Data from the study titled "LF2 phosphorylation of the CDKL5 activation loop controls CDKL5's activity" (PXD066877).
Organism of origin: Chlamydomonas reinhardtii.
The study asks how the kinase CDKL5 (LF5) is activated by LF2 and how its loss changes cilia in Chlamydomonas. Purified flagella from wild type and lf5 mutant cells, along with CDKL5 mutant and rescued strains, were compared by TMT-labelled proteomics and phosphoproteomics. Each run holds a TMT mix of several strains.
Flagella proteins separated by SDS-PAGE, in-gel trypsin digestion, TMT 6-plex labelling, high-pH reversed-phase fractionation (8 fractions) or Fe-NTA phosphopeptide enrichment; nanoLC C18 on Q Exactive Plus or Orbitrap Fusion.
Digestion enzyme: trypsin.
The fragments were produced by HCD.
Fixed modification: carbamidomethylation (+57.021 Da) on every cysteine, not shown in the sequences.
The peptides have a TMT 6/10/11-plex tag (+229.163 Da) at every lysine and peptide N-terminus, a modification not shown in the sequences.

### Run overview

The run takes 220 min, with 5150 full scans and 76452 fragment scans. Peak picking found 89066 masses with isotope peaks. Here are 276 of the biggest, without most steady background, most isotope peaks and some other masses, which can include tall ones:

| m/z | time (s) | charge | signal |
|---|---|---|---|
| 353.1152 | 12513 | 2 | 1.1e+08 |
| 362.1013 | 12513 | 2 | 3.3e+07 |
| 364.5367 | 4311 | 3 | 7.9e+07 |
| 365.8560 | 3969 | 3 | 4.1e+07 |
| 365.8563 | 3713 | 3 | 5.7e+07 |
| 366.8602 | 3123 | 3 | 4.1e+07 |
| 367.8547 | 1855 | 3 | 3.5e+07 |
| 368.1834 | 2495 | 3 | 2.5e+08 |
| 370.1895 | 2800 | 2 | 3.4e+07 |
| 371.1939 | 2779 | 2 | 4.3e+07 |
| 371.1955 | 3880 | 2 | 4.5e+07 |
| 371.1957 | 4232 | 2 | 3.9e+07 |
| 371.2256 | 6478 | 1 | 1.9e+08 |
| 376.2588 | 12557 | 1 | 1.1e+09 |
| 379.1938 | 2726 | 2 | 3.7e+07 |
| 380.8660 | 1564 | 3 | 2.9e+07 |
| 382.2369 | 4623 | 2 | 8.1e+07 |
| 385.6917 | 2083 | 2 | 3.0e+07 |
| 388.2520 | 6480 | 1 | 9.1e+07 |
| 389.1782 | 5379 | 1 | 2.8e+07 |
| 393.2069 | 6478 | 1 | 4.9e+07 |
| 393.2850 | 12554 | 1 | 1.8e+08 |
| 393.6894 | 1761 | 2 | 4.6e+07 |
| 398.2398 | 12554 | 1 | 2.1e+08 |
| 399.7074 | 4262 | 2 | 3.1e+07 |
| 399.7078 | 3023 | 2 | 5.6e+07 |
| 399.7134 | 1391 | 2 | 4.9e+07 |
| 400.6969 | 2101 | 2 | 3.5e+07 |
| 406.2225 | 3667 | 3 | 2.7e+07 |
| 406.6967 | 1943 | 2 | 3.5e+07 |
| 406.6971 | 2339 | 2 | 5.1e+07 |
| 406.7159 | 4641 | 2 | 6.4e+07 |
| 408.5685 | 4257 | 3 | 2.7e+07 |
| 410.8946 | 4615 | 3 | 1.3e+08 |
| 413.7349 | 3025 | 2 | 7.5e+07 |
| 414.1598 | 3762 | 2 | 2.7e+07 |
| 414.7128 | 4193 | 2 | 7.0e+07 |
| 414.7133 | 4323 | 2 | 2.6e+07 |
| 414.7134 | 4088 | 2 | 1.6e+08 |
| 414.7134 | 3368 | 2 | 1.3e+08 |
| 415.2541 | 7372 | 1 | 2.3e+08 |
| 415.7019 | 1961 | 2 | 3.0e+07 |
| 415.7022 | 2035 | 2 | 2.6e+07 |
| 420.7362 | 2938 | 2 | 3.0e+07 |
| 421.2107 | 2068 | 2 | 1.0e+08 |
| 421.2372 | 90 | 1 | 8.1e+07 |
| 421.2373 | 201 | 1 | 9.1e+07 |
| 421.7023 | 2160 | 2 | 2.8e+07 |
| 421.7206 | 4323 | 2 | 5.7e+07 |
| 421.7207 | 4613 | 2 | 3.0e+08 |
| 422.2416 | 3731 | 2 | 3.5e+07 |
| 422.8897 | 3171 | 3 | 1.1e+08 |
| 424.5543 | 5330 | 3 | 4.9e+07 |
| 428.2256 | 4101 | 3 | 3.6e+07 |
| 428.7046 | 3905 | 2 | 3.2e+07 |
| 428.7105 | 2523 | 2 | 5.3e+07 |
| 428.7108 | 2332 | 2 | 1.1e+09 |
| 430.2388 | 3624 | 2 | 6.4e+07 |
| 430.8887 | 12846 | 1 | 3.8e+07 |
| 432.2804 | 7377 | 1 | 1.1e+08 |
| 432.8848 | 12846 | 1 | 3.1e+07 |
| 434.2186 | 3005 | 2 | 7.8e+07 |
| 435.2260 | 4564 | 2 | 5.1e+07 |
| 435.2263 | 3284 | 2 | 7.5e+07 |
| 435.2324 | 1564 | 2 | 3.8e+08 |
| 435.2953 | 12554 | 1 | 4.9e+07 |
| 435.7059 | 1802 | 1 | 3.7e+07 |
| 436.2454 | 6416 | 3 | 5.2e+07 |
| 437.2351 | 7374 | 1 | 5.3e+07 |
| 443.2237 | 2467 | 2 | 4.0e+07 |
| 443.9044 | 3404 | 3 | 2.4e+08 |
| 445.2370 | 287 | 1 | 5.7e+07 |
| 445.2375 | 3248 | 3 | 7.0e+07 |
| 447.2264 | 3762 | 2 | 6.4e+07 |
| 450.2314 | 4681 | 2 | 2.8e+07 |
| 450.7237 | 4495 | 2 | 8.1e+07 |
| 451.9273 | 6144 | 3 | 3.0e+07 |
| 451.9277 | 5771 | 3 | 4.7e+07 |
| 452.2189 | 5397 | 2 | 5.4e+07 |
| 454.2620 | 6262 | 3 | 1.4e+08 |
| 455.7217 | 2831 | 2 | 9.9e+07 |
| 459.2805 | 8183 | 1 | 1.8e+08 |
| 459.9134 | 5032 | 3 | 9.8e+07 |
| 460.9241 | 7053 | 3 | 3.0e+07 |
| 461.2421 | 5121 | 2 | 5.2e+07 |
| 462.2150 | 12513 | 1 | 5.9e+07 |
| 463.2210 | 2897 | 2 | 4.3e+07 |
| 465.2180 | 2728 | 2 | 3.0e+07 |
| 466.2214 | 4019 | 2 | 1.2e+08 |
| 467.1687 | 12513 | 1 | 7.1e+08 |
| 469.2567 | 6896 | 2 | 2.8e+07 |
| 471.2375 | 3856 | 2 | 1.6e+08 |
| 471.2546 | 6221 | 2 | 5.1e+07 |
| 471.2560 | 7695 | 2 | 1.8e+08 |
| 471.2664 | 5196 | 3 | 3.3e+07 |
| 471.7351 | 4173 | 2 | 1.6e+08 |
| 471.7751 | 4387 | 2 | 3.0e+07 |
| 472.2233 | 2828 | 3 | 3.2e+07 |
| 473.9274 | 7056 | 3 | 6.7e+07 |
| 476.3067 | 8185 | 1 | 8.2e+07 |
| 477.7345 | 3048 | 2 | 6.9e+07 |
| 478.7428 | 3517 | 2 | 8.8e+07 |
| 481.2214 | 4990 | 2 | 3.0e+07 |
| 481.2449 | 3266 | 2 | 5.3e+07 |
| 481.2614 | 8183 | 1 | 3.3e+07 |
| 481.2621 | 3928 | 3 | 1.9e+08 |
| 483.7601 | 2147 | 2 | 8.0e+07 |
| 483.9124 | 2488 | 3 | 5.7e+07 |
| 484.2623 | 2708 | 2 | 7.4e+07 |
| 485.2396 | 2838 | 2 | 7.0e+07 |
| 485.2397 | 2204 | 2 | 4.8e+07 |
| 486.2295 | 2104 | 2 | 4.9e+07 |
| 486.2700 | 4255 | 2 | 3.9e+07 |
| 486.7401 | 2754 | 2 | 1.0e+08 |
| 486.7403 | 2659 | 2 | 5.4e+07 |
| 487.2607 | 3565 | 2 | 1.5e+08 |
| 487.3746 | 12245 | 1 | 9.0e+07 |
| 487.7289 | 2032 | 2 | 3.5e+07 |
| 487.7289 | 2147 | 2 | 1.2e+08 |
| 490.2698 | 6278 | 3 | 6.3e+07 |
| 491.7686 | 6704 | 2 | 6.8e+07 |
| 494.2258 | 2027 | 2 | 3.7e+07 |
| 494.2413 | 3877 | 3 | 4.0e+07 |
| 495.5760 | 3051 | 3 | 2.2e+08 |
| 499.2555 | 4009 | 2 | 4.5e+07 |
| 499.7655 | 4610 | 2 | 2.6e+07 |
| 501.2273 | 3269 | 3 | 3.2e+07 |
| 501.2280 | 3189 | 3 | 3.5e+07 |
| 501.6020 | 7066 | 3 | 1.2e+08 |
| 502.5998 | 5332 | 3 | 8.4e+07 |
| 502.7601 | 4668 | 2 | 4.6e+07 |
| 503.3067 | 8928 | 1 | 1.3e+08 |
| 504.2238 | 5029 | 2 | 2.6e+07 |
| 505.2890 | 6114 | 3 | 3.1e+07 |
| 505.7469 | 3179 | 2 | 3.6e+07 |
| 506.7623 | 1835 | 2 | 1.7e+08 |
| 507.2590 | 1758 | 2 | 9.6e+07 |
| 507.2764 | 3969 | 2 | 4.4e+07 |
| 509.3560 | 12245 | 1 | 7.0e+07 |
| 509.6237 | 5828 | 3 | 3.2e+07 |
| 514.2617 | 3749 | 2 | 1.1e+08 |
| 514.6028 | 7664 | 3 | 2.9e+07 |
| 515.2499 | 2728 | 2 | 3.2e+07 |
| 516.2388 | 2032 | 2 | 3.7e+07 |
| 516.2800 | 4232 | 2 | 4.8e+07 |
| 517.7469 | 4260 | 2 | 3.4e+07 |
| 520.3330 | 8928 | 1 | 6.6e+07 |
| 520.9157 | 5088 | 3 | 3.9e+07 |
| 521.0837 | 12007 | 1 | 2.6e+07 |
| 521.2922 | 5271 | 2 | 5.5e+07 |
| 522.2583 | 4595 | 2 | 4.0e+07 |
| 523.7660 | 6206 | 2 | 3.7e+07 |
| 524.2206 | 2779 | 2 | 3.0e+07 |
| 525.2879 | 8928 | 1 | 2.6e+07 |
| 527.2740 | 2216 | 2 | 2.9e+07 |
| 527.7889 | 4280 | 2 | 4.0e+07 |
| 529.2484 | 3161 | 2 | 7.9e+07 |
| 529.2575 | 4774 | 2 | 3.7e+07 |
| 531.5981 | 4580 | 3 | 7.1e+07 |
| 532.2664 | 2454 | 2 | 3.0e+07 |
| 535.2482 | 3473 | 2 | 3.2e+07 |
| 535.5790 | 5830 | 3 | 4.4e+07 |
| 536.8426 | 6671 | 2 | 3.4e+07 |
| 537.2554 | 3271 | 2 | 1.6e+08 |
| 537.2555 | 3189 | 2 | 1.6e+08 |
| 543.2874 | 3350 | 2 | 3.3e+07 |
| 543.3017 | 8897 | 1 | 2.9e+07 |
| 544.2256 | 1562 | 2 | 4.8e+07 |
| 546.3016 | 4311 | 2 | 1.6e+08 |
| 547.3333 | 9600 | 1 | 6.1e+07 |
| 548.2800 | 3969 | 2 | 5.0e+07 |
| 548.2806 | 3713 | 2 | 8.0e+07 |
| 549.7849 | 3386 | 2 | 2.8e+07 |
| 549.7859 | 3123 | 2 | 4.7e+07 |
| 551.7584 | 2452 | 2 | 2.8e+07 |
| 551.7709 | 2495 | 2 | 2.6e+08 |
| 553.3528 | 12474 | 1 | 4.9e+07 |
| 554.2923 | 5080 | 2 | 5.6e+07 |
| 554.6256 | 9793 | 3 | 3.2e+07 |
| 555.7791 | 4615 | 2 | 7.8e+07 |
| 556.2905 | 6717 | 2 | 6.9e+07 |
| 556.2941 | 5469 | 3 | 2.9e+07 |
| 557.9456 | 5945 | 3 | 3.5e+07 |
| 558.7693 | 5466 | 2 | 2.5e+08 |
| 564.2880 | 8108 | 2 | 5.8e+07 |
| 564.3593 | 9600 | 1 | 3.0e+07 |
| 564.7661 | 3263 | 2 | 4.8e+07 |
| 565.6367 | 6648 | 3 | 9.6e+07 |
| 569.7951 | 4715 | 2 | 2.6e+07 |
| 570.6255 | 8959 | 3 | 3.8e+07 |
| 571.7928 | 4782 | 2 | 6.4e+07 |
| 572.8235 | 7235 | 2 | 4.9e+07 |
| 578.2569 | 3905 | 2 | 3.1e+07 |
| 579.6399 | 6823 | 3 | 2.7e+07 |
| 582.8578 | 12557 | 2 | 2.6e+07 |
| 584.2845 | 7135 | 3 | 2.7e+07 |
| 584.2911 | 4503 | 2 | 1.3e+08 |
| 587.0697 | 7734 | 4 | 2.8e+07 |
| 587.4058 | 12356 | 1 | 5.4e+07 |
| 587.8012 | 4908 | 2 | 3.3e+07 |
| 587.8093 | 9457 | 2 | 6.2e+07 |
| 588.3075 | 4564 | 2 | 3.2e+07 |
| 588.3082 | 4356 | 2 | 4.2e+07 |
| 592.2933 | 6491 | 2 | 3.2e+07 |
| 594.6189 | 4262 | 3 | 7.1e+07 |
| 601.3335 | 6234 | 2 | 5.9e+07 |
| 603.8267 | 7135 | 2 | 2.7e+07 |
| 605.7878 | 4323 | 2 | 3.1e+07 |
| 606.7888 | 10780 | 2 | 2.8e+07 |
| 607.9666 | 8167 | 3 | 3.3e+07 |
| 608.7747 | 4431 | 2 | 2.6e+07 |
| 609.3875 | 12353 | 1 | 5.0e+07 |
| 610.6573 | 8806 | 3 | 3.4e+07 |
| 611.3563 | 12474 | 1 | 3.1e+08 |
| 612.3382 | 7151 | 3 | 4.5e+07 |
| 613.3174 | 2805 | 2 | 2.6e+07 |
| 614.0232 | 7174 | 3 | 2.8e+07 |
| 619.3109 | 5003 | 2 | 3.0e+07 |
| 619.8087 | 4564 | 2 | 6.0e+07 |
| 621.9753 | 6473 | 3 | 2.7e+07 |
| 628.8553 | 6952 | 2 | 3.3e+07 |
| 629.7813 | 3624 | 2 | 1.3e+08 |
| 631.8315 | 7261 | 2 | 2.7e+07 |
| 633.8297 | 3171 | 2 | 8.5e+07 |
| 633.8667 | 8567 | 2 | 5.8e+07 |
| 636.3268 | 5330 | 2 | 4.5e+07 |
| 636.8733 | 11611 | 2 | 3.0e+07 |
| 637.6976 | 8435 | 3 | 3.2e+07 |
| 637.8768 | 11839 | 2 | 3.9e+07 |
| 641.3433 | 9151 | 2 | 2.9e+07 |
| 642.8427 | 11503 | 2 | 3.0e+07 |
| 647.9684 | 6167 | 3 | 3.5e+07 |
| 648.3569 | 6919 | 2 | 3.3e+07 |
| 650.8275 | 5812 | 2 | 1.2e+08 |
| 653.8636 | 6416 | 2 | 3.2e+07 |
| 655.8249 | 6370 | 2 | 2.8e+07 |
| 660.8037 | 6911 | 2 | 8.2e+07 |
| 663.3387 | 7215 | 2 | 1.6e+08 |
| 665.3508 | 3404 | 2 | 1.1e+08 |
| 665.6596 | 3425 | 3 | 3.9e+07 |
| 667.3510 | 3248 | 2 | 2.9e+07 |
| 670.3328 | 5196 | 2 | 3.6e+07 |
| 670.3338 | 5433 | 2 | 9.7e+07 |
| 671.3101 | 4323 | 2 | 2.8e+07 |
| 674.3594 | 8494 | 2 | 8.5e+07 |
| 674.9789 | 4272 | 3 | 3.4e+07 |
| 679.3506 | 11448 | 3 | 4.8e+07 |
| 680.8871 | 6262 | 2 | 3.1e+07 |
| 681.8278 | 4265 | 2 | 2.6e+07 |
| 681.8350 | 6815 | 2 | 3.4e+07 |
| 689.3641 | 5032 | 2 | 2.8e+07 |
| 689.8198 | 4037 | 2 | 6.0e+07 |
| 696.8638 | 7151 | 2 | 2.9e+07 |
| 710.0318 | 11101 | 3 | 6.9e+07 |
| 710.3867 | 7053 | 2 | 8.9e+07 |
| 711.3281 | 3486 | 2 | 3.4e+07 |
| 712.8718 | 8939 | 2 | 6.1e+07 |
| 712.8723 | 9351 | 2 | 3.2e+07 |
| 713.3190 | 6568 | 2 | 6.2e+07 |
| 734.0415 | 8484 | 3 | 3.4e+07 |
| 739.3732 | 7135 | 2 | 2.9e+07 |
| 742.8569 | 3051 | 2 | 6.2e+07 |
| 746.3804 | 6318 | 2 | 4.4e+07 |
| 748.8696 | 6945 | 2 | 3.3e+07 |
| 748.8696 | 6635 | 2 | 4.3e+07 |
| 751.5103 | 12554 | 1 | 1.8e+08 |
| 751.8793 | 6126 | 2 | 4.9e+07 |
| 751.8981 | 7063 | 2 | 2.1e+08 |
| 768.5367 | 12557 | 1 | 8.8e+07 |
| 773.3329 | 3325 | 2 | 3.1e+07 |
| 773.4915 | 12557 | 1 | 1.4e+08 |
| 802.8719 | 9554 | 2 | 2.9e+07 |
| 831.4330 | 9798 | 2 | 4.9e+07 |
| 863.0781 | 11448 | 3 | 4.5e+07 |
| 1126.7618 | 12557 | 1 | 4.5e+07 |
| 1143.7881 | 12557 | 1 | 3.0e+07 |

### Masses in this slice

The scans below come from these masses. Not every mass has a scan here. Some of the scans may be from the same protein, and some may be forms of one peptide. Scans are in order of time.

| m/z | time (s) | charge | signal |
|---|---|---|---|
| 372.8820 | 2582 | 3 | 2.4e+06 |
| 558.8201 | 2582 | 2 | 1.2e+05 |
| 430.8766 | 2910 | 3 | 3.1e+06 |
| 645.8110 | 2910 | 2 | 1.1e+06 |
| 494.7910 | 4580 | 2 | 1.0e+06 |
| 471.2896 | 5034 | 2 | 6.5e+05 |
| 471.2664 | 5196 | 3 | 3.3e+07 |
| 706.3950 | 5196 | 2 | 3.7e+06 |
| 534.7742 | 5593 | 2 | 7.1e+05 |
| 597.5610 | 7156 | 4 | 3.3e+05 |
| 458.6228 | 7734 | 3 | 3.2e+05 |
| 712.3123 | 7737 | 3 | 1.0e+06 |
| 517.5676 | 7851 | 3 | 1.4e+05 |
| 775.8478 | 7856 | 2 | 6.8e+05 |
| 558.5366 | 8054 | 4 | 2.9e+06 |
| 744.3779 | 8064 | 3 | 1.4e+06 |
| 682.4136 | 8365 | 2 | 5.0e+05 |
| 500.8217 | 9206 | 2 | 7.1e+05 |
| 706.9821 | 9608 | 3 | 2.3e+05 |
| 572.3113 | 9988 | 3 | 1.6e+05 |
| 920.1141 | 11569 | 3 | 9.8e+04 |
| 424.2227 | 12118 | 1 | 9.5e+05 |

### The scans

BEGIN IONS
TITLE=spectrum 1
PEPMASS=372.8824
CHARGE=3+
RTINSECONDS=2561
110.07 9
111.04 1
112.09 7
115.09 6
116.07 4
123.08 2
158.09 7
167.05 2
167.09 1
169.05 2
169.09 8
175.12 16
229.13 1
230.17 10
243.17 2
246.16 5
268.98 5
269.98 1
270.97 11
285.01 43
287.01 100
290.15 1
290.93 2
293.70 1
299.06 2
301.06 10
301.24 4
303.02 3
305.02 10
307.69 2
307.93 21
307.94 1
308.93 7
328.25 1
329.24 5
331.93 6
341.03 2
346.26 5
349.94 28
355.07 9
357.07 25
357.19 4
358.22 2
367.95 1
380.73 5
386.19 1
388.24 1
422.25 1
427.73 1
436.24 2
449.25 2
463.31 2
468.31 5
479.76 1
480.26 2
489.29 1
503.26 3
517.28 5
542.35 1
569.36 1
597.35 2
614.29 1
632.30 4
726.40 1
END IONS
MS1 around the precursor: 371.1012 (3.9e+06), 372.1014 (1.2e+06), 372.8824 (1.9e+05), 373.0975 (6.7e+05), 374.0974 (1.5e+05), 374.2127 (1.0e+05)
Match: VREEQAR
Confidence in the match: likely
From: Tektin (CHLREDRAFT_24358, A8J8F6), if the peptide is right
Ion assignments: {"112.09": "imm R-NH3", "158.09": "y1-NH3", "175.12": "y1", "229.13": "y2-NH3", "230.17": "intact tag", "243.17": "b2++", "246.16": "y2", "301.24": "a1", "307.69": "b3++", "329.24": "b1", "357.19": "y3-NH3", "386.19": "y6-NH3++", "427.73": "b5-NH3++", "436.24": "b5++", "468.31": "b2-NH3", "503.26": "y4", "597.35": "b3-NH3", "614.29": "y5-H2O", "632.30": "y5", "726.40": "b4-NH3"}

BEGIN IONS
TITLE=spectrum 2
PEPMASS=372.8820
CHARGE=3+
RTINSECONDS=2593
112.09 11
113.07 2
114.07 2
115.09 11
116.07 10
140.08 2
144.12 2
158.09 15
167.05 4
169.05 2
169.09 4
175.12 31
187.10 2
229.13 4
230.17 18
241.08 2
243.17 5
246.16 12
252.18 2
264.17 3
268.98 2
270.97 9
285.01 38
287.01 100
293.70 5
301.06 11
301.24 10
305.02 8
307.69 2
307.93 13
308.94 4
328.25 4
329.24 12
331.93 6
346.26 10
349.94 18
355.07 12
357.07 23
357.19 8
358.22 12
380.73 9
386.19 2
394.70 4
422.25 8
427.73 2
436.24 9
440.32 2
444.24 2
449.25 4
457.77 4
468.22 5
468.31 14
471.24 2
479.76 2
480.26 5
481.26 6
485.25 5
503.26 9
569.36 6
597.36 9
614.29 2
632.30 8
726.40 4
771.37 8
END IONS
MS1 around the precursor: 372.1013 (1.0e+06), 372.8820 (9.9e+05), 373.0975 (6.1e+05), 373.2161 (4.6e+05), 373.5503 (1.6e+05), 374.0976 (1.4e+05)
Match: VREEQAR
Confidence in the match: very likely
From: Tektin (CHLREDRAFT_24358, A8J8F6)
Ion assignments: {"112.09": "imm R-NH3", "158.09": "y1-NH3", "175.12": "y1", "229.13": "y2-NH3", "230.17": "intact tag", "243.17": "b2++", "246.16": "y2", "301.24": "a1", "307.69": "b3++", "329.24": "b1", "357.19": "y3-NH3", "386.19": "y6-NH3++", "394.70": "y6++", "427.73": "b5-NH3++", "436.24": "b5++", "468.31": "b2-NH3", "485.25": "y4-H2O", "503.26": "y4", "597.36": "b3-NH3", "614.29": "y5-H2O", "632.30": "y5", "726.40": "b4-NH3", "771.37": "y6-NH3"}

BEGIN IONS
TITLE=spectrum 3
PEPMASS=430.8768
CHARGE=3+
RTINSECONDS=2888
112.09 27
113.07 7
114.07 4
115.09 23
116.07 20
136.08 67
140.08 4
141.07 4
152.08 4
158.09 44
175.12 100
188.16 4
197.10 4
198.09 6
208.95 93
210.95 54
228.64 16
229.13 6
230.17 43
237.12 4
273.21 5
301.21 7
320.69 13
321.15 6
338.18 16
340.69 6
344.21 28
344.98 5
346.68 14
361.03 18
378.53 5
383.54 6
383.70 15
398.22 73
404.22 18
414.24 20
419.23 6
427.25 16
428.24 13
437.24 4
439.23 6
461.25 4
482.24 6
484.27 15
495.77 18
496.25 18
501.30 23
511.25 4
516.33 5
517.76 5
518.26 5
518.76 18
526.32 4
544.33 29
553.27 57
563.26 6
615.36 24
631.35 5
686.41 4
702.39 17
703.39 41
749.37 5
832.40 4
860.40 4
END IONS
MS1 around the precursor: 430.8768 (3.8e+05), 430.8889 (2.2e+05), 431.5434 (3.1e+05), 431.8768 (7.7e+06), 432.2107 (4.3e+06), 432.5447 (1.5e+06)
Match: NT(ph)GRGGTYR
Confidence in the match: near certain
From: Tektin (CHLREDRAFT_24358, A8J8F6)
Ion assignments: {"112.09": "imm R-NH3", "136.08": "imm Y", "158.09": "y1-NH3", "175.12": "y1", "230.17": "intact tag", "320.69": "b4-H3PO4++", "321.15": "y2-NH3", "338.18": "y2", "344.21": "b1", "346.68": "y6-NH3++", "383.70": "y7++", "398.22": "prec-H3PO4+++", "427.25": "b2-H3PO4", "428.24": "b7-H3PO4++", "439.23": "y3", "484.27": "b3-H3PO4", "496.25": "y4", "553.27": "y5", "749.37": "y7-NH3"}

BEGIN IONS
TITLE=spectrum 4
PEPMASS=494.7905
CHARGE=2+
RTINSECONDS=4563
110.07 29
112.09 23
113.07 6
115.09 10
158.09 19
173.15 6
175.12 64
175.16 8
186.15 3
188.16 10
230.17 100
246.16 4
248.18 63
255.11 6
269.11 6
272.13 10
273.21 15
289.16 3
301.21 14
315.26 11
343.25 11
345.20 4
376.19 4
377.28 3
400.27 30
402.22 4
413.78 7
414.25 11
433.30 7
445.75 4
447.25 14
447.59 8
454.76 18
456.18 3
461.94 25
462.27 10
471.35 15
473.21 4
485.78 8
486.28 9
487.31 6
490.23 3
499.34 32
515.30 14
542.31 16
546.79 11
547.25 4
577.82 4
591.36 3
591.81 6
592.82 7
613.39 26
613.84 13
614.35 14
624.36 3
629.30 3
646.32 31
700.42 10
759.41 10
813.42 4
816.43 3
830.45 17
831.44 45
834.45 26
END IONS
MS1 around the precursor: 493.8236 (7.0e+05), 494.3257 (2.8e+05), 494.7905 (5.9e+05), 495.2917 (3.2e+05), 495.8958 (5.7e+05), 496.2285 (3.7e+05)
Match: IGVNSNR
Confidence in the match: near certain
From: Tektin (CHLREDRAFT_24358, A8J8F6)
Ion assignments: {"112.09": "imm R-NH3", "158.09": "y1-NH3", "175.12": "y1", "230.17": "intact tag", "272.13": "y2-NH3", "289.16": "y2", "315.26": "a1", "343.25": "b1", "376.19": "y3", "400.27": "b2", "471.35": "a3", "473.21": "y4-NH3", "485.78": "prec-H2O++", "486.28": "prec-NH3++", "490.23": "y4", "499.34": "b3", "613.39": "b4", "629.30": "y6-NH3", "646.32": "y6", "700.42": "b5"}

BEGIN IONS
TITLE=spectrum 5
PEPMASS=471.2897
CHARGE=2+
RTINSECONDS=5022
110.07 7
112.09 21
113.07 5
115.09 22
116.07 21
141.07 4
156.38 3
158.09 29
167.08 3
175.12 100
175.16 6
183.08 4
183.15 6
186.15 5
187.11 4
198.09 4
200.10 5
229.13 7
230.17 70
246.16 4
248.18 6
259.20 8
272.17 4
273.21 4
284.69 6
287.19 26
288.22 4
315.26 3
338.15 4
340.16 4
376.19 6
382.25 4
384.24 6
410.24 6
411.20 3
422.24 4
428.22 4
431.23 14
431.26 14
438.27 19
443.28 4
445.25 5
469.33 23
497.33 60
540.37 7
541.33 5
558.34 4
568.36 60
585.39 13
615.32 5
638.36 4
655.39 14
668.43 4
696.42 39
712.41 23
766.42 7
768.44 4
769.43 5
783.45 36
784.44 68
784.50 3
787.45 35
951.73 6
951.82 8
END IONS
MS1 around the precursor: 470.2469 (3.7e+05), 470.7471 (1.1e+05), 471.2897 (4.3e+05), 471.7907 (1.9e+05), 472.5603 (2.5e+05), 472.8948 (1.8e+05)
Match: GPLAQAR
Confidence in the match: very likely
From: Tektin (CHLREDRAFT_24358, A8J8F6)
Ion assignments: {"112.09": "imm R-NH3", "158.09": "y1-NH3", "175.12": "y1", "200.10": "internal AQ", "229.13": "y2-NH3", "230.17": "intact tag", "246.16": "y2", "259.20": "a1", "287.19": "b1", "384.24": "b2", "410.24": "internal PLAQ", "428.22": "y4-NH3", "445.25": "y4", "469.33": "a3", "497.33": "b3", "540.37": "a4", "558.34": "y5", "568.36": "b4", "638.36": "y6-NH3", "655.39": "y6", "668.43": "a5", "696.42": "b5"}

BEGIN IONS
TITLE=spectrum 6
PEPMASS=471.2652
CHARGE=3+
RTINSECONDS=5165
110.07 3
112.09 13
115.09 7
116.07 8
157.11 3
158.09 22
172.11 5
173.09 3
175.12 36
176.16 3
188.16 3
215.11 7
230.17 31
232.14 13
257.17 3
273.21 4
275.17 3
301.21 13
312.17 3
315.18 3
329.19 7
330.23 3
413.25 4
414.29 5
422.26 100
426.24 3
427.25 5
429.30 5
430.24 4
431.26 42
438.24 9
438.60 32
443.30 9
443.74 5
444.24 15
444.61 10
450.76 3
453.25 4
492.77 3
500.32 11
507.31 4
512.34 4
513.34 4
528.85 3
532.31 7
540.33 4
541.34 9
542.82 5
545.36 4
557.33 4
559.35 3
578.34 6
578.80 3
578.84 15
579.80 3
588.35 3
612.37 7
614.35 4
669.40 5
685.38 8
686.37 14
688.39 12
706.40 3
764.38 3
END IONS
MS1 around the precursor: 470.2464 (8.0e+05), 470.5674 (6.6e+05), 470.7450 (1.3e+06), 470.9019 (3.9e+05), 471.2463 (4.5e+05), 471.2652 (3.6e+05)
Match: ALGGKNT(ph)GR
Confidence in the match: near certain
From: Tektin (CHLREDRAFT_24358, A8J8F6)
Ion assignments: {"112.09": "imm R-NH3", "157.11": "y1-H2O", "158.09": "y1-NH3", "175.12": "y1", "215.11": "y2-NH3", "230.17": "intact tag", "232.14": "y2", "273.21": "a1", "301.21": "b1", "315.18": "y3-H3PO4", "414.29": "b2", "422.26": "y6-H3PO4++", "438.60": "prec-H3PO4+++", "443.30": "b5++", "450.76": "y7-H3PO4++", "500.32": "b6++", "507.31": "y8-H3PO4++"}

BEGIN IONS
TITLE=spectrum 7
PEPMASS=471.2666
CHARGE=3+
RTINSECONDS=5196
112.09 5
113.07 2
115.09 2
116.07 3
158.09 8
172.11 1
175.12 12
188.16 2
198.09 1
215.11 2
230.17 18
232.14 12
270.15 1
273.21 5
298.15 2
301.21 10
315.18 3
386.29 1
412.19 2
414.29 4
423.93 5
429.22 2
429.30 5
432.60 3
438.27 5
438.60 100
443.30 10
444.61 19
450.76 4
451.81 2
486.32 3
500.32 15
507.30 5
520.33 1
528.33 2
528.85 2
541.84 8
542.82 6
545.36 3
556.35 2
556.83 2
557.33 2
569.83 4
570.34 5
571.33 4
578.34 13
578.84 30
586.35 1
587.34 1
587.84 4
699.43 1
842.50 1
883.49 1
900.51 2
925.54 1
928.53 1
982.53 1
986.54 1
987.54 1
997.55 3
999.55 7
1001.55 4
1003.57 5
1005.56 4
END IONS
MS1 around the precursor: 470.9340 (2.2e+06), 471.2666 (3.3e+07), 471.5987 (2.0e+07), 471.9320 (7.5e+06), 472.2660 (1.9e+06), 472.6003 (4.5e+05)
The same precursor as scan 6. The peaks in common include scan 6's b1, b2, b5++, b6++, y1 and y2.
Match: ALGGKNT(ph)GR
Confidence in the match: near certain
From: Tektin (CHLREDRAFT_24358, A8J8F6)
Ion assignments: {"112.09": "imm R-NH3", "158.09": "y1-NH3", "175.12": "y1", "215.11": "y2-NH3", "230.17": "intact tag", "232.14": "y2", "273.21": "a1", "301.21": "b1", "315.18": "y3-H3PO4", "386.29": "a2", "414.29": "b2", "429.22": "y4-H3PO4", "438.60": "prec-H3PO4+++", "443.30": "b5++", "450.76": "y7-H3PO4++", "500.32": "b6++", "507.30": "y8-H3PO4++", "528.33": "b4", "541.84": "b7-H3PO4++", "570.34": "b8-H3PO4++", "586.35": "internal GGKN", "900.51": "y7-H3PO4"}

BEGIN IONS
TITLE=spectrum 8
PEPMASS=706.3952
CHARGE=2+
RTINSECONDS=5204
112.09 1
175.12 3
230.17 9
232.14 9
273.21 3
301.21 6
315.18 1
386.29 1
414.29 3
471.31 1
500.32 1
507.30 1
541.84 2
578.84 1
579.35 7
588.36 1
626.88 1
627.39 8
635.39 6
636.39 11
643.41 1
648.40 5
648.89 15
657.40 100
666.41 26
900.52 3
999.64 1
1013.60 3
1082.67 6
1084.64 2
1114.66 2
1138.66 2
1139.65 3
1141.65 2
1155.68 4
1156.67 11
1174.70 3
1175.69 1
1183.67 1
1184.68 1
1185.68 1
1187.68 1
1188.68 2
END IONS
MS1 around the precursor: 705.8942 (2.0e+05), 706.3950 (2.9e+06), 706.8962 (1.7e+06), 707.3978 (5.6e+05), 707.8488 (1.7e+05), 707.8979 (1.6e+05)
Same neutral mass as scan 6, in a different charge state. Recurring here: scan 6's b1, b2, b6++, y1 and y2.
Match: ALGGKNT(ph)GR
Confidence in the match: near certain
From: Tektin (CHLREDRAFT_24358, A8J8F6)
Ion assignments: {"112.09": "imm R-NH3", "175.12": "y1", "230.17": "intact tag", "232.14": "y2", "273.21": "a1", "301.21": "b1", "315.18": "y3-H3PO4", "386.29": "a2", "414.29": "b2", "471.31": "b3", "500.32": "b6++", "507.30": "y8-H3PO4++", "541.84": "b7-H3PO4++", "657.40": "prec-H3PO4++", "900.52": "y7-H3PO4", "999.64": "b6", "1013.60": "y8-H3PO4", "1082.67": "b7-H3PO4"}

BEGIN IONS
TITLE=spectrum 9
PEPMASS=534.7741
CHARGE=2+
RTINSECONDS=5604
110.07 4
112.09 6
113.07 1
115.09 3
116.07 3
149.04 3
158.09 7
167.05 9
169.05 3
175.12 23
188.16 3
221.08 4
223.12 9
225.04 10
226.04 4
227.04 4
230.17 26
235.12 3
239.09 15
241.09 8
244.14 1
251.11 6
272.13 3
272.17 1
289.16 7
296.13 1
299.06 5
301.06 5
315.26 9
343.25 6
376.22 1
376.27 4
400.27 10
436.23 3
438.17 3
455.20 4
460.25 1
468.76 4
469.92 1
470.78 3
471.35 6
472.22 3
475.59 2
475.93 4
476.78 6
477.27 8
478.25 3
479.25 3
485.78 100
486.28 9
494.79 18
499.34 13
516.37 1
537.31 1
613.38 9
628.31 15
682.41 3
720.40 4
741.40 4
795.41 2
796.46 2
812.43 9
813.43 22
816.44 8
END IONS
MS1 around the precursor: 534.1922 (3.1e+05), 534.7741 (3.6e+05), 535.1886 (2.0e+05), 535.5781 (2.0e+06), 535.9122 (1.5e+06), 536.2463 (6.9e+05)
Relative to scan 4, the neutral mass is about 79.97 Da heavier. Recurring here: that scan's b1, b2, b3, b4, y1 and y2.
Match: IGVNS(ph)NR
Confidence in the match: near certain
From: Tektin (CHLREDRAFT_24358, A8J8F6)
Ion assignments: {"112.09": "imm R-NH3", "158.09": "y1-NH3", "175.12": "y1", "230.17": "intact tag", "272.13": "y2-NH3", "289.16": "y2", "315.26": "a1", "343.25": "b1", "400.27": "b2", "471.35": "a3", "472.22": "y4-H3PO4", "485.78": "prec-H3PO4++", "499.34": "b3", "613.38": "b4", "628.31": "y6-H3PO4", "682.41": "b5-H3PO4"}

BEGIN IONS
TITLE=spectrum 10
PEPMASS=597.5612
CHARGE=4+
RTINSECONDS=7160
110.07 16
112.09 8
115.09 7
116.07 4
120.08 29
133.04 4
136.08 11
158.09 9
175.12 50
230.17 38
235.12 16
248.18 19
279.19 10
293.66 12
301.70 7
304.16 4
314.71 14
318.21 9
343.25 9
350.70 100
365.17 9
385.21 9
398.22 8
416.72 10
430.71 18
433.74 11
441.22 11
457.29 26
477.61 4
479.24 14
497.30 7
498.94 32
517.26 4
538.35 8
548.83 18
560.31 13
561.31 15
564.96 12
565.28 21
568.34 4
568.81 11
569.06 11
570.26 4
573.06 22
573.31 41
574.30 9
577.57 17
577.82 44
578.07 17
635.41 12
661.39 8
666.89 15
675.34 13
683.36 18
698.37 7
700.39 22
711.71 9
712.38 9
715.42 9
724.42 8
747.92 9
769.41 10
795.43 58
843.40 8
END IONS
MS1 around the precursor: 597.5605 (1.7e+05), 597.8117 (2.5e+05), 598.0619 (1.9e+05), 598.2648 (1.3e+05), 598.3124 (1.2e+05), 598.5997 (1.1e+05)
Match: RGAADCPPKT(ph)PHTWVR
Confidence in the match: very likely
From: Tektin (CHLREDRAFT_24358, A8J8F6)
Ion assignments: {"110.07": "imm H", "112.09": "imm R-NH3", "133.04": "imm C(cam)", "158.09": "y1-NH3", "175.12": "y1", "230.17": "intact tag", "235.12": "internal PH", "350.70": "b5++", "398.22": "y6++", "430.71": "b6++", "479.24": "b7++", "497.30": "b3-NH3", "561.31": "y4", "568.34": "b4-NH3", "573.06": "prec-H3PO4++++", "573.31": "prec-H3PO4++++ M+1", "666.89": "y9-H3PO4++", "683.36": "b5-NH3", "698.37": "y5", "700.39": "b5", "715.42": "y10-H3PO4++", "747.92": "b10-H3PO4++", "795.43": "y6", "843.40": "b6-NH3"}

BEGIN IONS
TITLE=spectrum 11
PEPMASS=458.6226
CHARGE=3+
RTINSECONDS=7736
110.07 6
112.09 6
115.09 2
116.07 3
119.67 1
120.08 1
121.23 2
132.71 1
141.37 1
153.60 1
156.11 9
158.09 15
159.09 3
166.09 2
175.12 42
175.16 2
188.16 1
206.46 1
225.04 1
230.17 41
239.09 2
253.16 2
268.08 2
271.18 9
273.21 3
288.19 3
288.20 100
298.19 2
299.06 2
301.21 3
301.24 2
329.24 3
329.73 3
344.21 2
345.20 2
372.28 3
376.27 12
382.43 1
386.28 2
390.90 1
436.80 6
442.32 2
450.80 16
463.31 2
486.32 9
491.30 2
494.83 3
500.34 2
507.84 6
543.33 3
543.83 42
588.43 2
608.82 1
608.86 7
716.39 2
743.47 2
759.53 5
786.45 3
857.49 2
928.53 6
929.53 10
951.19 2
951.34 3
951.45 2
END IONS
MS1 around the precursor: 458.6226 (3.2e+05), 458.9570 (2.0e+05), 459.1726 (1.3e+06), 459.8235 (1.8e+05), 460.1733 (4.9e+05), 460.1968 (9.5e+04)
Match: AKLEADLR
Confidence in the match: near certain
From: Tektin (CHLREDRAFT_24358, A8J8F6)
Ion assignments: {"112.09": "imm R-NH3", "158.09": "y1-NH3", "175.12": "y1", "230.17": "intact tag", "271.18": "y2-NH3", "273.21": "a1", "288.20": "y2", "301.21": "b1", "329.73": "b2++", "386.28": "b3++", "450.80": "b4++", "486.32": "b5++", "543.83": "b6++", "716.39": "y6"}

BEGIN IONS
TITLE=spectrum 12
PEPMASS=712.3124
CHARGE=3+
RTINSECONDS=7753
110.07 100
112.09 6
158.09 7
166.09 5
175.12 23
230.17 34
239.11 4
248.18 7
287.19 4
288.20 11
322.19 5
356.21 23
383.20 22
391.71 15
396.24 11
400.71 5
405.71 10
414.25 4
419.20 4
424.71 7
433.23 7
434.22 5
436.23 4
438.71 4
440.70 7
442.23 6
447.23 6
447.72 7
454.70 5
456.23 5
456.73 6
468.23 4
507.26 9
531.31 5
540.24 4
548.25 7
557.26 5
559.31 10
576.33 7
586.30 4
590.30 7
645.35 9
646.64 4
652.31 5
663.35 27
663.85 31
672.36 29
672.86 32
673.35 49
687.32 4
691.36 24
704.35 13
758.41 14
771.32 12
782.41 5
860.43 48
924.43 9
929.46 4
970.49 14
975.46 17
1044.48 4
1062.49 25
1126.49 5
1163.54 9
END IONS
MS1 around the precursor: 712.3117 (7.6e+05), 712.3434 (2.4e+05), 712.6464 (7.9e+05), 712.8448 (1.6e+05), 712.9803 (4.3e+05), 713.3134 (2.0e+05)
Match: PS(ph)YNHTSNGVNM(ox)ANFR via the M+1 peak
Confidence in the match: toss-up
Other candidates: PSYNHTS(ph)N(deam)GVNM(ox)ANFR [long shot]
From: Tektin (CHLREDRAFT_24358, A8J8F6), if the peptide is right
Ion assignments (best match): {"110.07": "imm H", "112.09": "imm R-NH3", "158.09": "y1-NH3", "175.12": "y1", "230.17": "intact tag", "322.19": "y2", "396.24": "b2-H3PO4", "405.71": "b5-H3PO4++", "419.20": "y3-NH3", "436.23": "y3", "454.70": "b5++", "456.23": "b6-H3PO4++", "456.73": "b6-H3PO4++ M+1", "507.26": "y4", "559.31": "b3-H3PO4", "590.30": "y5-CH4SO", "673.35": "b4-H3PO4", "704.35": "y6-CH4SO", "771.32": "b4", "860.43": "y8-CH4SO", "924.43": "y8"}

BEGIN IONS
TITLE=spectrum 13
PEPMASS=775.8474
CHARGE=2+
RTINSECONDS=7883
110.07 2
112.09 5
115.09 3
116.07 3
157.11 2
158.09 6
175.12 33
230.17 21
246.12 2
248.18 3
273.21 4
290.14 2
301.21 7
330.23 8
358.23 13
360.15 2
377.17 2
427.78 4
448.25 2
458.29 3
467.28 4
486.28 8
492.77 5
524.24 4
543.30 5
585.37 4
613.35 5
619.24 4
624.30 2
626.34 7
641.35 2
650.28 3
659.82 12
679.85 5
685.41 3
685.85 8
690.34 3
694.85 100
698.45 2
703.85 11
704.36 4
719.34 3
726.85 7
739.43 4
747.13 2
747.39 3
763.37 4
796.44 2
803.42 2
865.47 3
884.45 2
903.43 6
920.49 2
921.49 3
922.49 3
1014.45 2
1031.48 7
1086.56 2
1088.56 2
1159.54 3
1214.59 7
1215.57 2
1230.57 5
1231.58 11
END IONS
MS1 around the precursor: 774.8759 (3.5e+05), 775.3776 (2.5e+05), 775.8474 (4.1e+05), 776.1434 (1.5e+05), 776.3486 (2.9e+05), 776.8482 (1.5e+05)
Match: QQGM(ox)LGS(ph)FSDR
Confidence in the match: near certain
From: Tektin (CHLREDRAFT_24358, A8J8F6)
Ion assignments: {"112.09": "imm R-NH3", "157.11": "y1-H2O", "158.09": "y1-NH3", "175.12": "y1", "230.17": "intact tag", "290.14": "y2", "330.23": "a1", "358.23": "b1", "360.15": "y3-NH3", "377.17": "y3", "458.29": "a2", "486.28": "b2", "524.24": "y4", "543.30": "b3", "626.34": "b4-CH4SO", "650.28": "y6-H3PO4", "690.34": "b4", "726.85": "prec-H3PO4++", "739.43": "b5-CH4SO", "763.37": "y7-H3PO4", "796.44": "b6-CH4SO", "803.42": "b5"}

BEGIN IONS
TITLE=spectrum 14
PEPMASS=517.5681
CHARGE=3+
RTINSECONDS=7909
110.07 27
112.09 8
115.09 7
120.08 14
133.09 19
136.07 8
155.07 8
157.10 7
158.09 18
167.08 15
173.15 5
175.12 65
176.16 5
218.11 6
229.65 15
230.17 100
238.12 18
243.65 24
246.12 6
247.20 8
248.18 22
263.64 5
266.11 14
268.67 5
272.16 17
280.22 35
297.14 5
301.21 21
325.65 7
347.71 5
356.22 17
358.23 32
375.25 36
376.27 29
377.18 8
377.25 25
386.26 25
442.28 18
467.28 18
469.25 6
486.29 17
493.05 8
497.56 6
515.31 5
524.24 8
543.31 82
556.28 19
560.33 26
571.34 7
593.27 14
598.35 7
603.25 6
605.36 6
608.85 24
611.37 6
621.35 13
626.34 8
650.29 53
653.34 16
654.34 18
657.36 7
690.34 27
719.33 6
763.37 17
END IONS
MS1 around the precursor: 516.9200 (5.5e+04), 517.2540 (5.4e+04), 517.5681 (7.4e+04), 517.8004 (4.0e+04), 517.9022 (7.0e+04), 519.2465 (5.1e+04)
The same neutral mass as scan 13, at another charge and at about the same time. Shared peaks include scan 13's b1, b2, b3, b4, y1, y3 and y4.
Match: QQGM(ox)LGS(ph)FSDR
Confidence in the match: near certain
From: Tektin (CHLREDRAFT_24358, A8J8F6)
Ion assignments: {"112.09": "imm R-NH3", "120.08": "imm F", "158.09": "y1-NH3", "175.12": "y1", "230.17": "intact tag", "297.14": "y5-H3PO4++", "325.65": "y6-H3PO4++", "358.23": "b1", "377.18": "y3", "486.29": "b2", "515.31": "a3", "524.24": "y4", "543.31": "b3", "593.27": "y5-H3PO4", "626.34": "b4-CH4SO", "650.29": "y6-H3PO4", "690.34": "b4", "763.37": "y7-H3PO4"}

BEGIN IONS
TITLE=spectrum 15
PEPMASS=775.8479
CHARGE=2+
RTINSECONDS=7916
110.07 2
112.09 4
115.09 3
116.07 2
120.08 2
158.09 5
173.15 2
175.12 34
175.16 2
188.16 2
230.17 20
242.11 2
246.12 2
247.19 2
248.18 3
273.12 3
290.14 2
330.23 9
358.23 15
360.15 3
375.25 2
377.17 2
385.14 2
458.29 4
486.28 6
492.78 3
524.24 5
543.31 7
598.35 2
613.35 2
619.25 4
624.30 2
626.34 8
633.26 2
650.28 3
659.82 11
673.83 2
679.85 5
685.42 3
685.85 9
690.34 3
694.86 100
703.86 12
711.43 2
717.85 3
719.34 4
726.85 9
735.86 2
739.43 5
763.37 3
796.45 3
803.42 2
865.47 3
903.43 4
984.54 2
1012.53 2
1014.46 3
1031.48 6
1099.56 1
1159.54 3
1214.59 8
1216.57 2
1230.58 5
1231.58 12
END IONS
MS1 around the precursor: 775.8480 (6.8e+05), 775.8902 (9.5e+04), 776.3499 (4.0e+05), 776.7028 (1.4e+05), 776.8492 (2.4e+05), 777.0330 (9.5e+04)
The same precursor as scan 13. Recurring here: that scan's b2, b3, b4, b5, y1, y2, y3 and y4.
Match: QQGM(ox)LGS(ph)FSDR
Confidence in the match: near certain
From: Tektin (CHLREDRAFT_24358, A8J8F6)
Ion assignments: {"112.09": "imm R-NH3", "120.08": "imm F", "158.09": "y1-NH3", "175.12": "y1", "230.17": "intact tag", "273.12": "y2-NH3", "290.14": "y2", "330.23": "a1", "358.23": "b1", "360.15": "y3-NH3", "377.17": "y3", "458.29": "a2", "486.28": "b2", "524.24": "y4", "543.31": "b3", "626.34": "b4-CH4SO", "650.28": "y6-H3PO4", "690.34": "b4", "726.85": "prec-H3PO4++", "739.43": "b5-CH4SO", "763.37": "y7-H3PO4", "796.45": "b6-CH4SO", "803.42": "b5"}

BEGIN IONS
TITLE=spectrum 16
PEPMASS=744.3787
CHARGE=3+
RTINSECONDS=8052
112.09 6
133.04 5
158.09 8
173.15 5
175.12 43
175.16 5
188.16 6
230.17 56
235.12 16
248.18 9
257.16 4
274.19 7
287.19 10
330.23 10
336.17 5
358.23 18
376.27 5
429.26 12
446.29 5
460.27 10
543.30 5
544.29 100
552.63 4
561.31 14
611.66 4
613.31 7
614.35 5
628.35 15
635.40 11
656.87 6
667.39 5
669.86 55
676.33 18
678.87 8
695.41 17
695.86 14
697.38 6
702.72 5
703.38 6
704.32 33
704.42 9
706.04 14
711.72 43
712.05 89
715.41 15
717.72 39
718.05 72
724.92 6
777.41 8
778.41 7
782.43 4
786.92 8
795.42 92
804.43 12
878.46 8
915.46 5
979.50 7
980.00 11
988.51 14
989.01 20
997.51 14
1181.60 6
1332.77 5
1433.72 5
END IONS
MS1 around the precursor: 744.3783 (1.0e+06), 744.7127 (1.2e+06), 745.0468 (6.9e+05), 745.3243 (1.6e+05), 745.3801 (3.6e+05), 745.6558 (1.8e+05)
Against scan 10, the neutral mass is about 156.10 Da lighter. Shared peaks include scan 10's y1, y4 and y6. Shifted by that mass: scan 10's b5 to 544.29 (b4 here).
Match: GAADCPPKT(ph)PHTWVR
Confidence in the match: near certain
From: Tektin (CHLREDRAFT_24358, A8J8F6)
Ion assignments: {"112.09": "imm R-NH3", "133.04": "imm C(cam)", "158.09": "y1-NH3", "175.12": "y1", "230.17": "intact tag", "235.12": "internal PH", "257.16": "y2-NH3", "274.19": "y2", "287.19": "b1", "330.23": "a2", "336.17": "internal PHT", "358.23": "b2", "429.26": "b3", "460.27": "y3", "543.30": "y4-H2O", "544.29": "b4", "561.31": "y4", "628.35": "b8++", "669.86": "b9-H3PO4++", "676.33": "a5", "704.32": "b5", "711.72": "prec-H3PO4+++", "712.05": "prec-H3PO4+++ M+1", "715.41": "y10-H3PO4++", "777.41": "y6-H2O", "786.92": "b11-H3PO4++", "795.42": "y6", "878.46": "y7-H3PO4", "1332.77": "y9-H3PO4"}

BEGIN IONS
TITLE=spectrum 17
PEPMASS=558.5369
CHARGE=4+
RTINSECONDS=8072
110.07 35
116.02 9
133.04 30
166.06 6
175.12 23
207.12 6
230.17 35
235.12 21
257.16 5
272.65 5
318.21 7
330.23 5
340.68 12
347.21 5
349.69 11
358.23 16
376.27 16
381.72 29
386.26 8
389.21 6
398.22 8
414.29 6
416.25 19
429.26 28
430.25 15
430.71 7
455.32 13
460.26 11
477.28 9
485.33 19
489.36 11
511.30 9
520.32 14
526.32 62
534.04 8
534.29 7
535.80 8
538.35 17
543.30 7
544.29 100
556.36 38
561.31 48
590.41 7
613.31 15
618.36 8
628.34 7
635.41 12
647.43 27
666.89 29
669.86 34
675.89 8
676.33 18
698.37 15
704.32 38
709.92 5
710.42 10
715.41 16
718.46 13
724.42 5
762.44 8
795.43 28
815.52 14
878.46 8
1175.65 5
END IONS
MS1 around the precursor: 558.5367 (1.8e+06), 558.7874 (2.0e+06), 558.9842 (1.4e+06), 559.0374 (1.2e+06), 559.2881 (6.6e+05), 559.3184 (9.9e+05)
Same neutral mass as scan 16, in a different charge state and at about the same time. Shared peaks include scan 16's b3, b4, b5, b8++, y1, y3, y4 and y6.
Match: GAADCPPKT(ph)PHTWVR
Confidence in the match: near certain
From: Tektin (CHLREDRAFT_24358, A8J8F6)
Ion assignments: {"110.07": "imm H", "133.04": "imm C(cam)", "175.12": "y1", "207.12": "internal PH-CO", "230.17": "intact tag", "235.12": "internal PH", "257.16": "y2-NH3", "272.65": "y4-NH3++", "330.23": "a2", "340.68": "y5-H2O++", "349.69": "y5++", "358.23": "b2", "389.21": "y6-H2O++", "398.22": "y6++", "429.26": "b3", "455.32": "internal PK", "460.26": "y3", "534.04": "prec-H3PO4++++", "534.29": "prec-H3PO4++++ M+1", "543.30": "y4-H2O", "544.29": "b4", "561.31": "y4", "618.36": "y8-H3PO4++", "628.34": "b8++", "666.89": "y9-H3PO4++", "669.86": "b9-H3PO4++", "676.33": "a5", "698.37": "y5", "704.32": "b5", "715.41": "y10-H3PO4++", "795.43": "y6", "878.46": "y7-H3PO4"}

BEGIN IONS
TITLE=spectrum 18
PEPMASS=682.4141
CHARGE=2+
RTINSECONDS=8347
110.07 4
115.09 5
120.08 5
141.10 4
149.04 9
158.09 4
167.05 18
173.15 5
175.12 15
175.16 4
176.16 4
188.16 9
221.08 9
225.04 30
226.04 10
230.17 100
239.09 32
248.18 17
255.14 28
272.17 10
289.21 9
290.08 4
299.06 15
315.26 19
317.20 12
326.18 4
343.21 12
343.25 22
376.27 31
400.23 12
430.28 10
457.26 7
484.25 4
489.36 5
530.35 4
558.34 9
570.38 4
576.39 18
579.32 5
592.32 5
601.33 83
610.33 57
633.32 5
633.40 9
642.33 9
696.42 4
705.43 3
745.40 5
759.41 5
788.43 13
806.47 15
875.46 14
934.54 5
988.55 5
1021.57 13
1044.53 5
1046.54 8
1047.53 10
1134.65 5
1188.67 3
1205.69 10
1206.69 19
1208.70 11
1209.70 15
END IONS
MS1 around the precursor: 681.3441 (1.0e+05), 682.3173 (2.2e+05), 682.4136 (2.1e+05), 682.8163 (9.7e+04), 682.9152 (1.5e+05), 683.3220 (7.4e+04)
Match: LSQTESLK
Confidence in the match: near certain
From: Tektin (CHLREDRAFT_24358, A8J8F6)
Ion assignments: {"230.17": "intact tag", "315.26": "a1", "343.25": "b1", "376.27": "y1", "430.28": "b2", "489.36": "y2", "530.35": "a3", "558.34": "b3", "576.39": "y3", "705.43": "y4", "788.43": "b5", "806.47": "y5", "875.46": "b6", "934.54": "y6", "988.55": "b7", "1021.57": "y7"}

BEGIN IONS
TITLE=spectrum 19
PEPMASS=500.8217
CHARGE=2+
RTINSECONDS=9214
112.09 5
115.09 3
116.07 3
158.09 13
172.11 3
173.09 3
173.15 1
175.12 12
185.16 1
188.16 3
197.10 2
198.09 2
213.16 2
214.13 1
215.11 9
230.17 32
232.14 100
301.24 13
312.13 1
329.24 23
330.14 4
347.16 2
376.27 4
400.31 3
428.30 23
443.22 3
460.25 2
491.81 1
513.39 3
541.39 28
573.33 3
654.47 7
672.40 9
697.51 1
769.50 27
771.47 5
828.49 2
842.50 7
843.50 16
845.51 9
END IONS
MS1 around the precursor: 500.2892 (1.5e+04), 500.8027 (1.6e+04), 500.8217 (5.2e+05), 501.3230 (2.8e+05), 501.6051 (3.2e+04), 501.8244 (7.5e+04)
Match: VVLLDGR
Confidence in the match: near certain
From: Tektin (CHLREDRAFT_24358, A8J8F6)
Ion assignments: {"112.09": "imm R-NH3", "158.09": "y1-NH3", "175.12": "y1", "185.16": "internal VL-CO", "213.16": "internal VL", "214.13": "y2-H2O", "215.11": "y2-NH3", "230.17": "intact tag", "232.14": "y2", "301.24": "a1", "329.24": "b1", "330.14": "y3-NH3", "347.16": "y3", "400.31": "a2", "428.30": "b2", "443.22": "y4-NH3", "460.25": "y4", "491.81": "prec-H2O++", "513.39": "a3", "541.39": "b3", "573.33": "y5", "654.47": "b4", "672.40": "y6", "769.50": "b5"}

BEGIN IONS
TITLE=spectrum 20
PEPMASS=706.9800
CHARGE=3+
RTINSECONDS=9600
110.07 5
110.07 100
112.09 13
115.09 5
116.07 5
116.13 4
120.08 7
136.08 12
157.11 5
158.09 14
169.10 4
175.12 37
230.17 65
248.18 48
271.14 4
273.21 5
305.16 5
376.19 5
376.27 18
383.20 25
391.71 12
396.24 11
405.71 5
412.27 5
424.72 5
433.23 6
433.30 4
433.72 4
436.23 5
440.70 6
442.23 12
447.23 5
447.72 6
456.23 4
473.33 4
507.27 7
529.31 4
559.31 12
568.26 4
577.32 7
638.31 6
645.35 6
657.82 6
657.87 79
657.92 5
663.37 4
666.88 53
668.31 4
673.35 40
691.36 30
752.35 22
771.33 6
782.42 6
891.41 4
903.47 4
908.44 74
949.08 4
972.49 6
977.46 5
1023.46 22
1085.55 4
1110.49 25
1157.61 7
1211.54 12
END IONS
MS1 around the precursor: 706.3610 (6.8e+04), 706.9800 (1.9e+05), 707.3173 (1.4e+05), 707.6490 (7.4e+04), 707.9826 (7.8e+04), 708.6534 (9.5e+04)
Match: PSYNHT(ph)SN(deam)GVNMANFR
Confidence in the match: very likely
From: Tektin (CHLREDRAFT_24358, A8J8F6)
Ion assignments: {"110.07": "imm H", "112.09": "imm R-NH3", "120.08": "imm F", "136.08": "imm Y", "157.11": "y1-H2O", "158.09": "y1-NH3", "175.12": "y1", "230.17": "intact tag", "271.14": "internal GVN", "305.16": "y2-NH3", "396.24": "b2-H2O", "405.71": "b5-H2O++", "436.23": "y3", "456.23": "b6-H3PO4++", "507.27": "y4", "559.31": "b3-H2O", "577.32": "b3", "638.31": "y5", "663.37": "a4", "673.35": "b4-H2O", "691.36": "b4", "752.35": "y6", "891.41": "y8-NH3", "908.44": "y8", "1023.46": "y9", "1110.49": "y10"}

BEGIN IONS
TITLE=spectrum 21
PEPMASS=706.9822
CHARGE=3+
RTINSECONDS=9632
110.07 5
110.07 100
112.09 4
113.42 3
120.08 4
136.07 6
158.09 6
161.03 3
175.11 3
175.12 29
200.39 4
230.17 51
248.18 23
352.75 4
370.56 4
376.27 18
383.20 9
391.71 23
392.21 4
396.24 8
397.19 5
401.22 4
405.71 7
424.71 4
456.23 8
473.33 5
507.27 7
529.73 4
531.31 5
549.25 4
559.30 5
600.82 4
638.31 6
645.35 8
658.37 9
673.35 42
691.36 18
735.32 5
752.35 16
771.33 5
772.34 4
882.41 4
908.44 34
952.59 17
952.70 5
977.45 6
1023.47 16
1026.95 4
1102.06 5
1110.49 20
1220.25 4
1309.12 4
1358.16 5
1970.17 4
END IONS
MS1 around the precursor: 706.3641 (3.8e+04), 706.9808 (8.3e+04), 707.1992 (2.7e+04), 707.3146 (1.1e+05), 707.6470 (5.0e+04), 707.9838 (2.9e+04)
The same precursor as scan 20. Shared peaks include that scan's b4, y1, y4, y5, y6, y8, y9 and y10.
Match: PSYNHT(ph)SN(deam)GVNMANFR
Confidence in the match: very likely
From: Tektin (CHLREDRAFT_24358, A8J8F6)
Ion assignments: {"110.07": "imm H", "112.09": "imm R-NH3", "120.08": "imm F", "136.07": "imm Y", "158.09": "y1-NH3", "175.12": "y1", "230.17": "intact tag", "396.24": "b2-H2O", "405.71": "b5-H2O++", "456.23": "b6-H3PO4++", "507.27": "y4", "559.30": "b3-H2O", "638.31": "y5", "673.35": "b4-H2O", "691.36": "b4", "735.32": "y6-NH3", "752.35": "y6", "908.44": "y8", "1023.47": "y9", "1110.49": "y10"}

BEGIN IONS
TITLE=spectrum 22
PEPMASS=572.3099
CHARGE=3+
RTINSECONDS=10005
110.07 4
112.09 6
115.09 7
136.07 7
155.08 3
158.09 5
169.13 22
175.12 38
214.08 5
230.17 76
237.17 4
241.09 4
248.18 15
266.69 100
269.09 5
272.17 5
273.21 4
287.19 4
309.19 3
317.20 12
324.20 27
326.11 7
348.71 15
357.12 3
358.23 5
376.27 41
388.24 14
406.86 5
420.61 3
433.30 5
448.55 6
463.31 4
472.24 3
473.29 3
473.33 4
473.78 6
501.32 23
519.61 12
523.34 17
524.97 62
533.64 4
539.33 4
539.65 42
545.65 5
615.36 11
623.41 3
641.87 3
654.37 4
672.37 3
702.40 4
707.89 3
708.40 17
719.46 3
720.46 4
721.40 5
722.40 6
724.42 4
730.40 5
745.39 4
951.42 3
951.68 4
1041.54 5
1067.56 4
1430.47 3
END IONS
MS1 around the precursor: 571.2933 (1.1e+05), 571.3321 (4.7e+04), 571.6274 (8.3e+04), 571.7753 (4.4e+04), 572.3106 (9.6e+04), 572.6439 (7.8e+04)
Match: SALTS(ph)ALDDKR
Confidence in the match: toss-up
Other candidates: SALT(ph)SALDDKR [long shot]
From: Tektin (CHLREDRAFT_24358, A8J8F6), if the peptide is right
Ion assignments (best match): {"112.09": "imm R-NH3", "158.09": "y1-NH3", "175.12": "y1", "230.17": "intact tag", "266.69": "y2++", "317.20": "b1", "324.20": "y3++", "388.24": "b2", "473.33": "a3", "473.78": "y6++", "501.32": "b3", "539.65": "prec-H3PO4+++"}

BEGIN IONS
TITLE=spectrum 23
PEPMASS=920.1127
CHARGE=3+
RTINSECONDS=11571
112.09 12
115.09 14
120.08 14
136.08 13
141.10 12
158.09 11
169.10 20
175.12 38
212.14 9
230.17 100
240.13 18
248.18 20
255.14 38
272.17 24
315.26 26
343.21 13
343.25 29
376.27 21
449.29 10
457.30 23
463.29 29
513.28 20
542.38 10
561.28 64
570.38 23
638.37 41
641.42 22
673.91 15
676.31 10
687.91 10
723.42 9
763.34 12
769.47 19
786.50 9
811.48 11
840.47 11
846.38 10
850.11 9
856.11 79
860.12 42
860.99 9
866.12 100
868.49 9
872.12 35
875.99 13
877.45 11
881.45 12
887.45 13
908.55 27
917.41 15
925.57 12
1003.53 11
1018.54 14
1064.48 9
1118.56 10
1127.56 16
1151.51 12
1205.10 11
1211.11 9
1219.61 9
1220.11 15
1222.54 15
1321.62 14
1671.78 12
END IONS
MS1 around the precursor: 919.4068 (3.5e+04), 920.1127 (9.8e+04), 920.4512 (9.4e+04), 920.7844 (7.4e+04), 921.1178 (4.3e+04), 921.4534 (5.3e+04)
Match: INLAQRPPSS(ph)VASFAM(ox)SDMSAPR
Confidence in the match: likely
Other candidates: INLAQRPPS(ph)SVASFAM(ox)SDMSAPR [long shot]
From: Tektin (CHLREDRAFT_24358, A8J8F6)
Ion assignments (best match): {"112.09": "imm R-NH3", "120.08": "imm F", "141.10": "internal AP-CO", "158.09": "y1-NH3", "169.10": "internal AP", "175.12": "y1", "230.17": "intact tag", "255.14": "y2-NH3", "272.17": "y2", "315.26": "a1", "343.21": "y3", "343.25": "b1", "457.30": "b2", "463.29": "b6++", "542.38": "a3", "561.28": "y5", "570.38": "b3", "638.37": "b10-H3PO4++", "641.42": "b4", "676.31": "y6", "687.91": "b11-H3PO4++", "723.42": "b12-H3PO4++", "763.34": "y7", "769.47": "b5", "840.47": "b14-H3PO4++", "846.38": "y8-CH4SO", "875.99": "b15-H3PO4++", "887.45": "prec-H3PO4+++", "908.55": "b6-NH3", "917.41": "y9-CH4SO", "925.57": "b6", "1064.48": "y10-CH4SO", "1151.51": "y21++", "1222.54": "y12-CH4SO", "1321.62": "y13-CH4SO"}

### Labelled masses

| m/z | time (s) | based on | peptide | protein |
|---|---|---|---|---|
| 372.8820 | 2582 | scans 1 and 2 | VREEQAR | CHLREDRAFT_24358 |
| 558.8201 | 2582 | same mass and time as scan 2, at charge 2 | VREEQAR | CHLREDRAFT_24358 |
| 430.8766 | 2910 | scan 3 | NT(ph)GRGGTYR | CHLREDRAFT_24358 |
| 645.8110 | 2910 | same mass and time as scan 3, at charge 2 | NT(ph)GRGGTYR | CHLREDRAFT_24358 |
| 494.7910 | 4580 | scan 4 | IGVNSNR | CHLREDRAFT_24358 |
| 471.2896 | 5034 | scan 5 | GPLAQAR | CHLREDRAFT_24358 |
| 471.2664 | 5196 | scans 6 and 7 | ALGGKNT(ph)GR | CHLREDRAFT_24358 |
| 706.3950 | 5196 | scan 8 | ALGGKNT(ph)GR | CHLREDRAFT_24358 |
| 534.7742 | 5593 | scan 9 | IGVNS(ph)NR | CHLREDRAFT_24358 |
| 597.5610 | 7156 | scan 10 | RGAADCPPKT(ph)PHTWVR | CHLREDRAFT_24358 |
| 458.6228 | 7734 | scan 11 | AKLEADLR | CHLREDRAFT_24358 |
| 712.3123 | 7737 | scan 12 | PS(ph)YNHTSNGVNM(ox)ANFR via the M+1 peak (only a guess) | CHLREDRAFT_24358, if the peptide is right |
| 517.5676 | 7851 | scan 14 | QQGM(ox)LGS(ph)FSDR | CHLREDRAFT_24358 |
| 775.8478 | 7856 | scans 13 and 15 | QQGM(ox)LGS(ph)FSDR | CHLREDRAFT_24358 |
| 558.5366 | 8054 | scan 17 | GAADCPPKT(ph)PHTWVR | CHLREDRAFT_24358 |
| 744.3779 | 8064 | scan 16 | GAADCPPKT(ph)PHTWVR | CHLREDRAFT_24358 |
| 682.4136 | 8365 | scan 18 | LSQTESLK | CHLREDRAFT_24358 |
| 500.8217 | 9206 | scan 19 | VVLLDGR | CHLREDRAFT_24358 |
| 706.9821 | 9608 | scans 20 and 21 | PSYNHT(ph)SN(deam)GVNMANFR | CHLREDRAFT_24358 |
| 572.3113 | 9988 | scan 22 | SALTS(ph)ALDDKR (only a guess) | CHLREDRAFT_24358, if the peptide is right |
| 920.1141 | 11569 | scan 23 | INLAQRPPSS(ph)VASFAM(ox)SDMSAPR (site uncertain) | CHLREDRAFT_24358 |
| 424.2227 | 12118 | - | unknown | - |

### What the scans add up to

- Scans 2, 3, 4, 5, 6, 7, 8, 9, 10, 11, 13, 14, 15, 16, 17, 18, 19, 20, 21 and 23: 13 peptides of Tektin (CHLREDRAFT_24358, A8J8F6). These scans cover residues 2-31, 87-94, 129-135, 159-169, 189-196, 227-242, 308-314, 331-337 and 412-441 of its 482 residues. Scans 1, 12 and 22 may belong here too.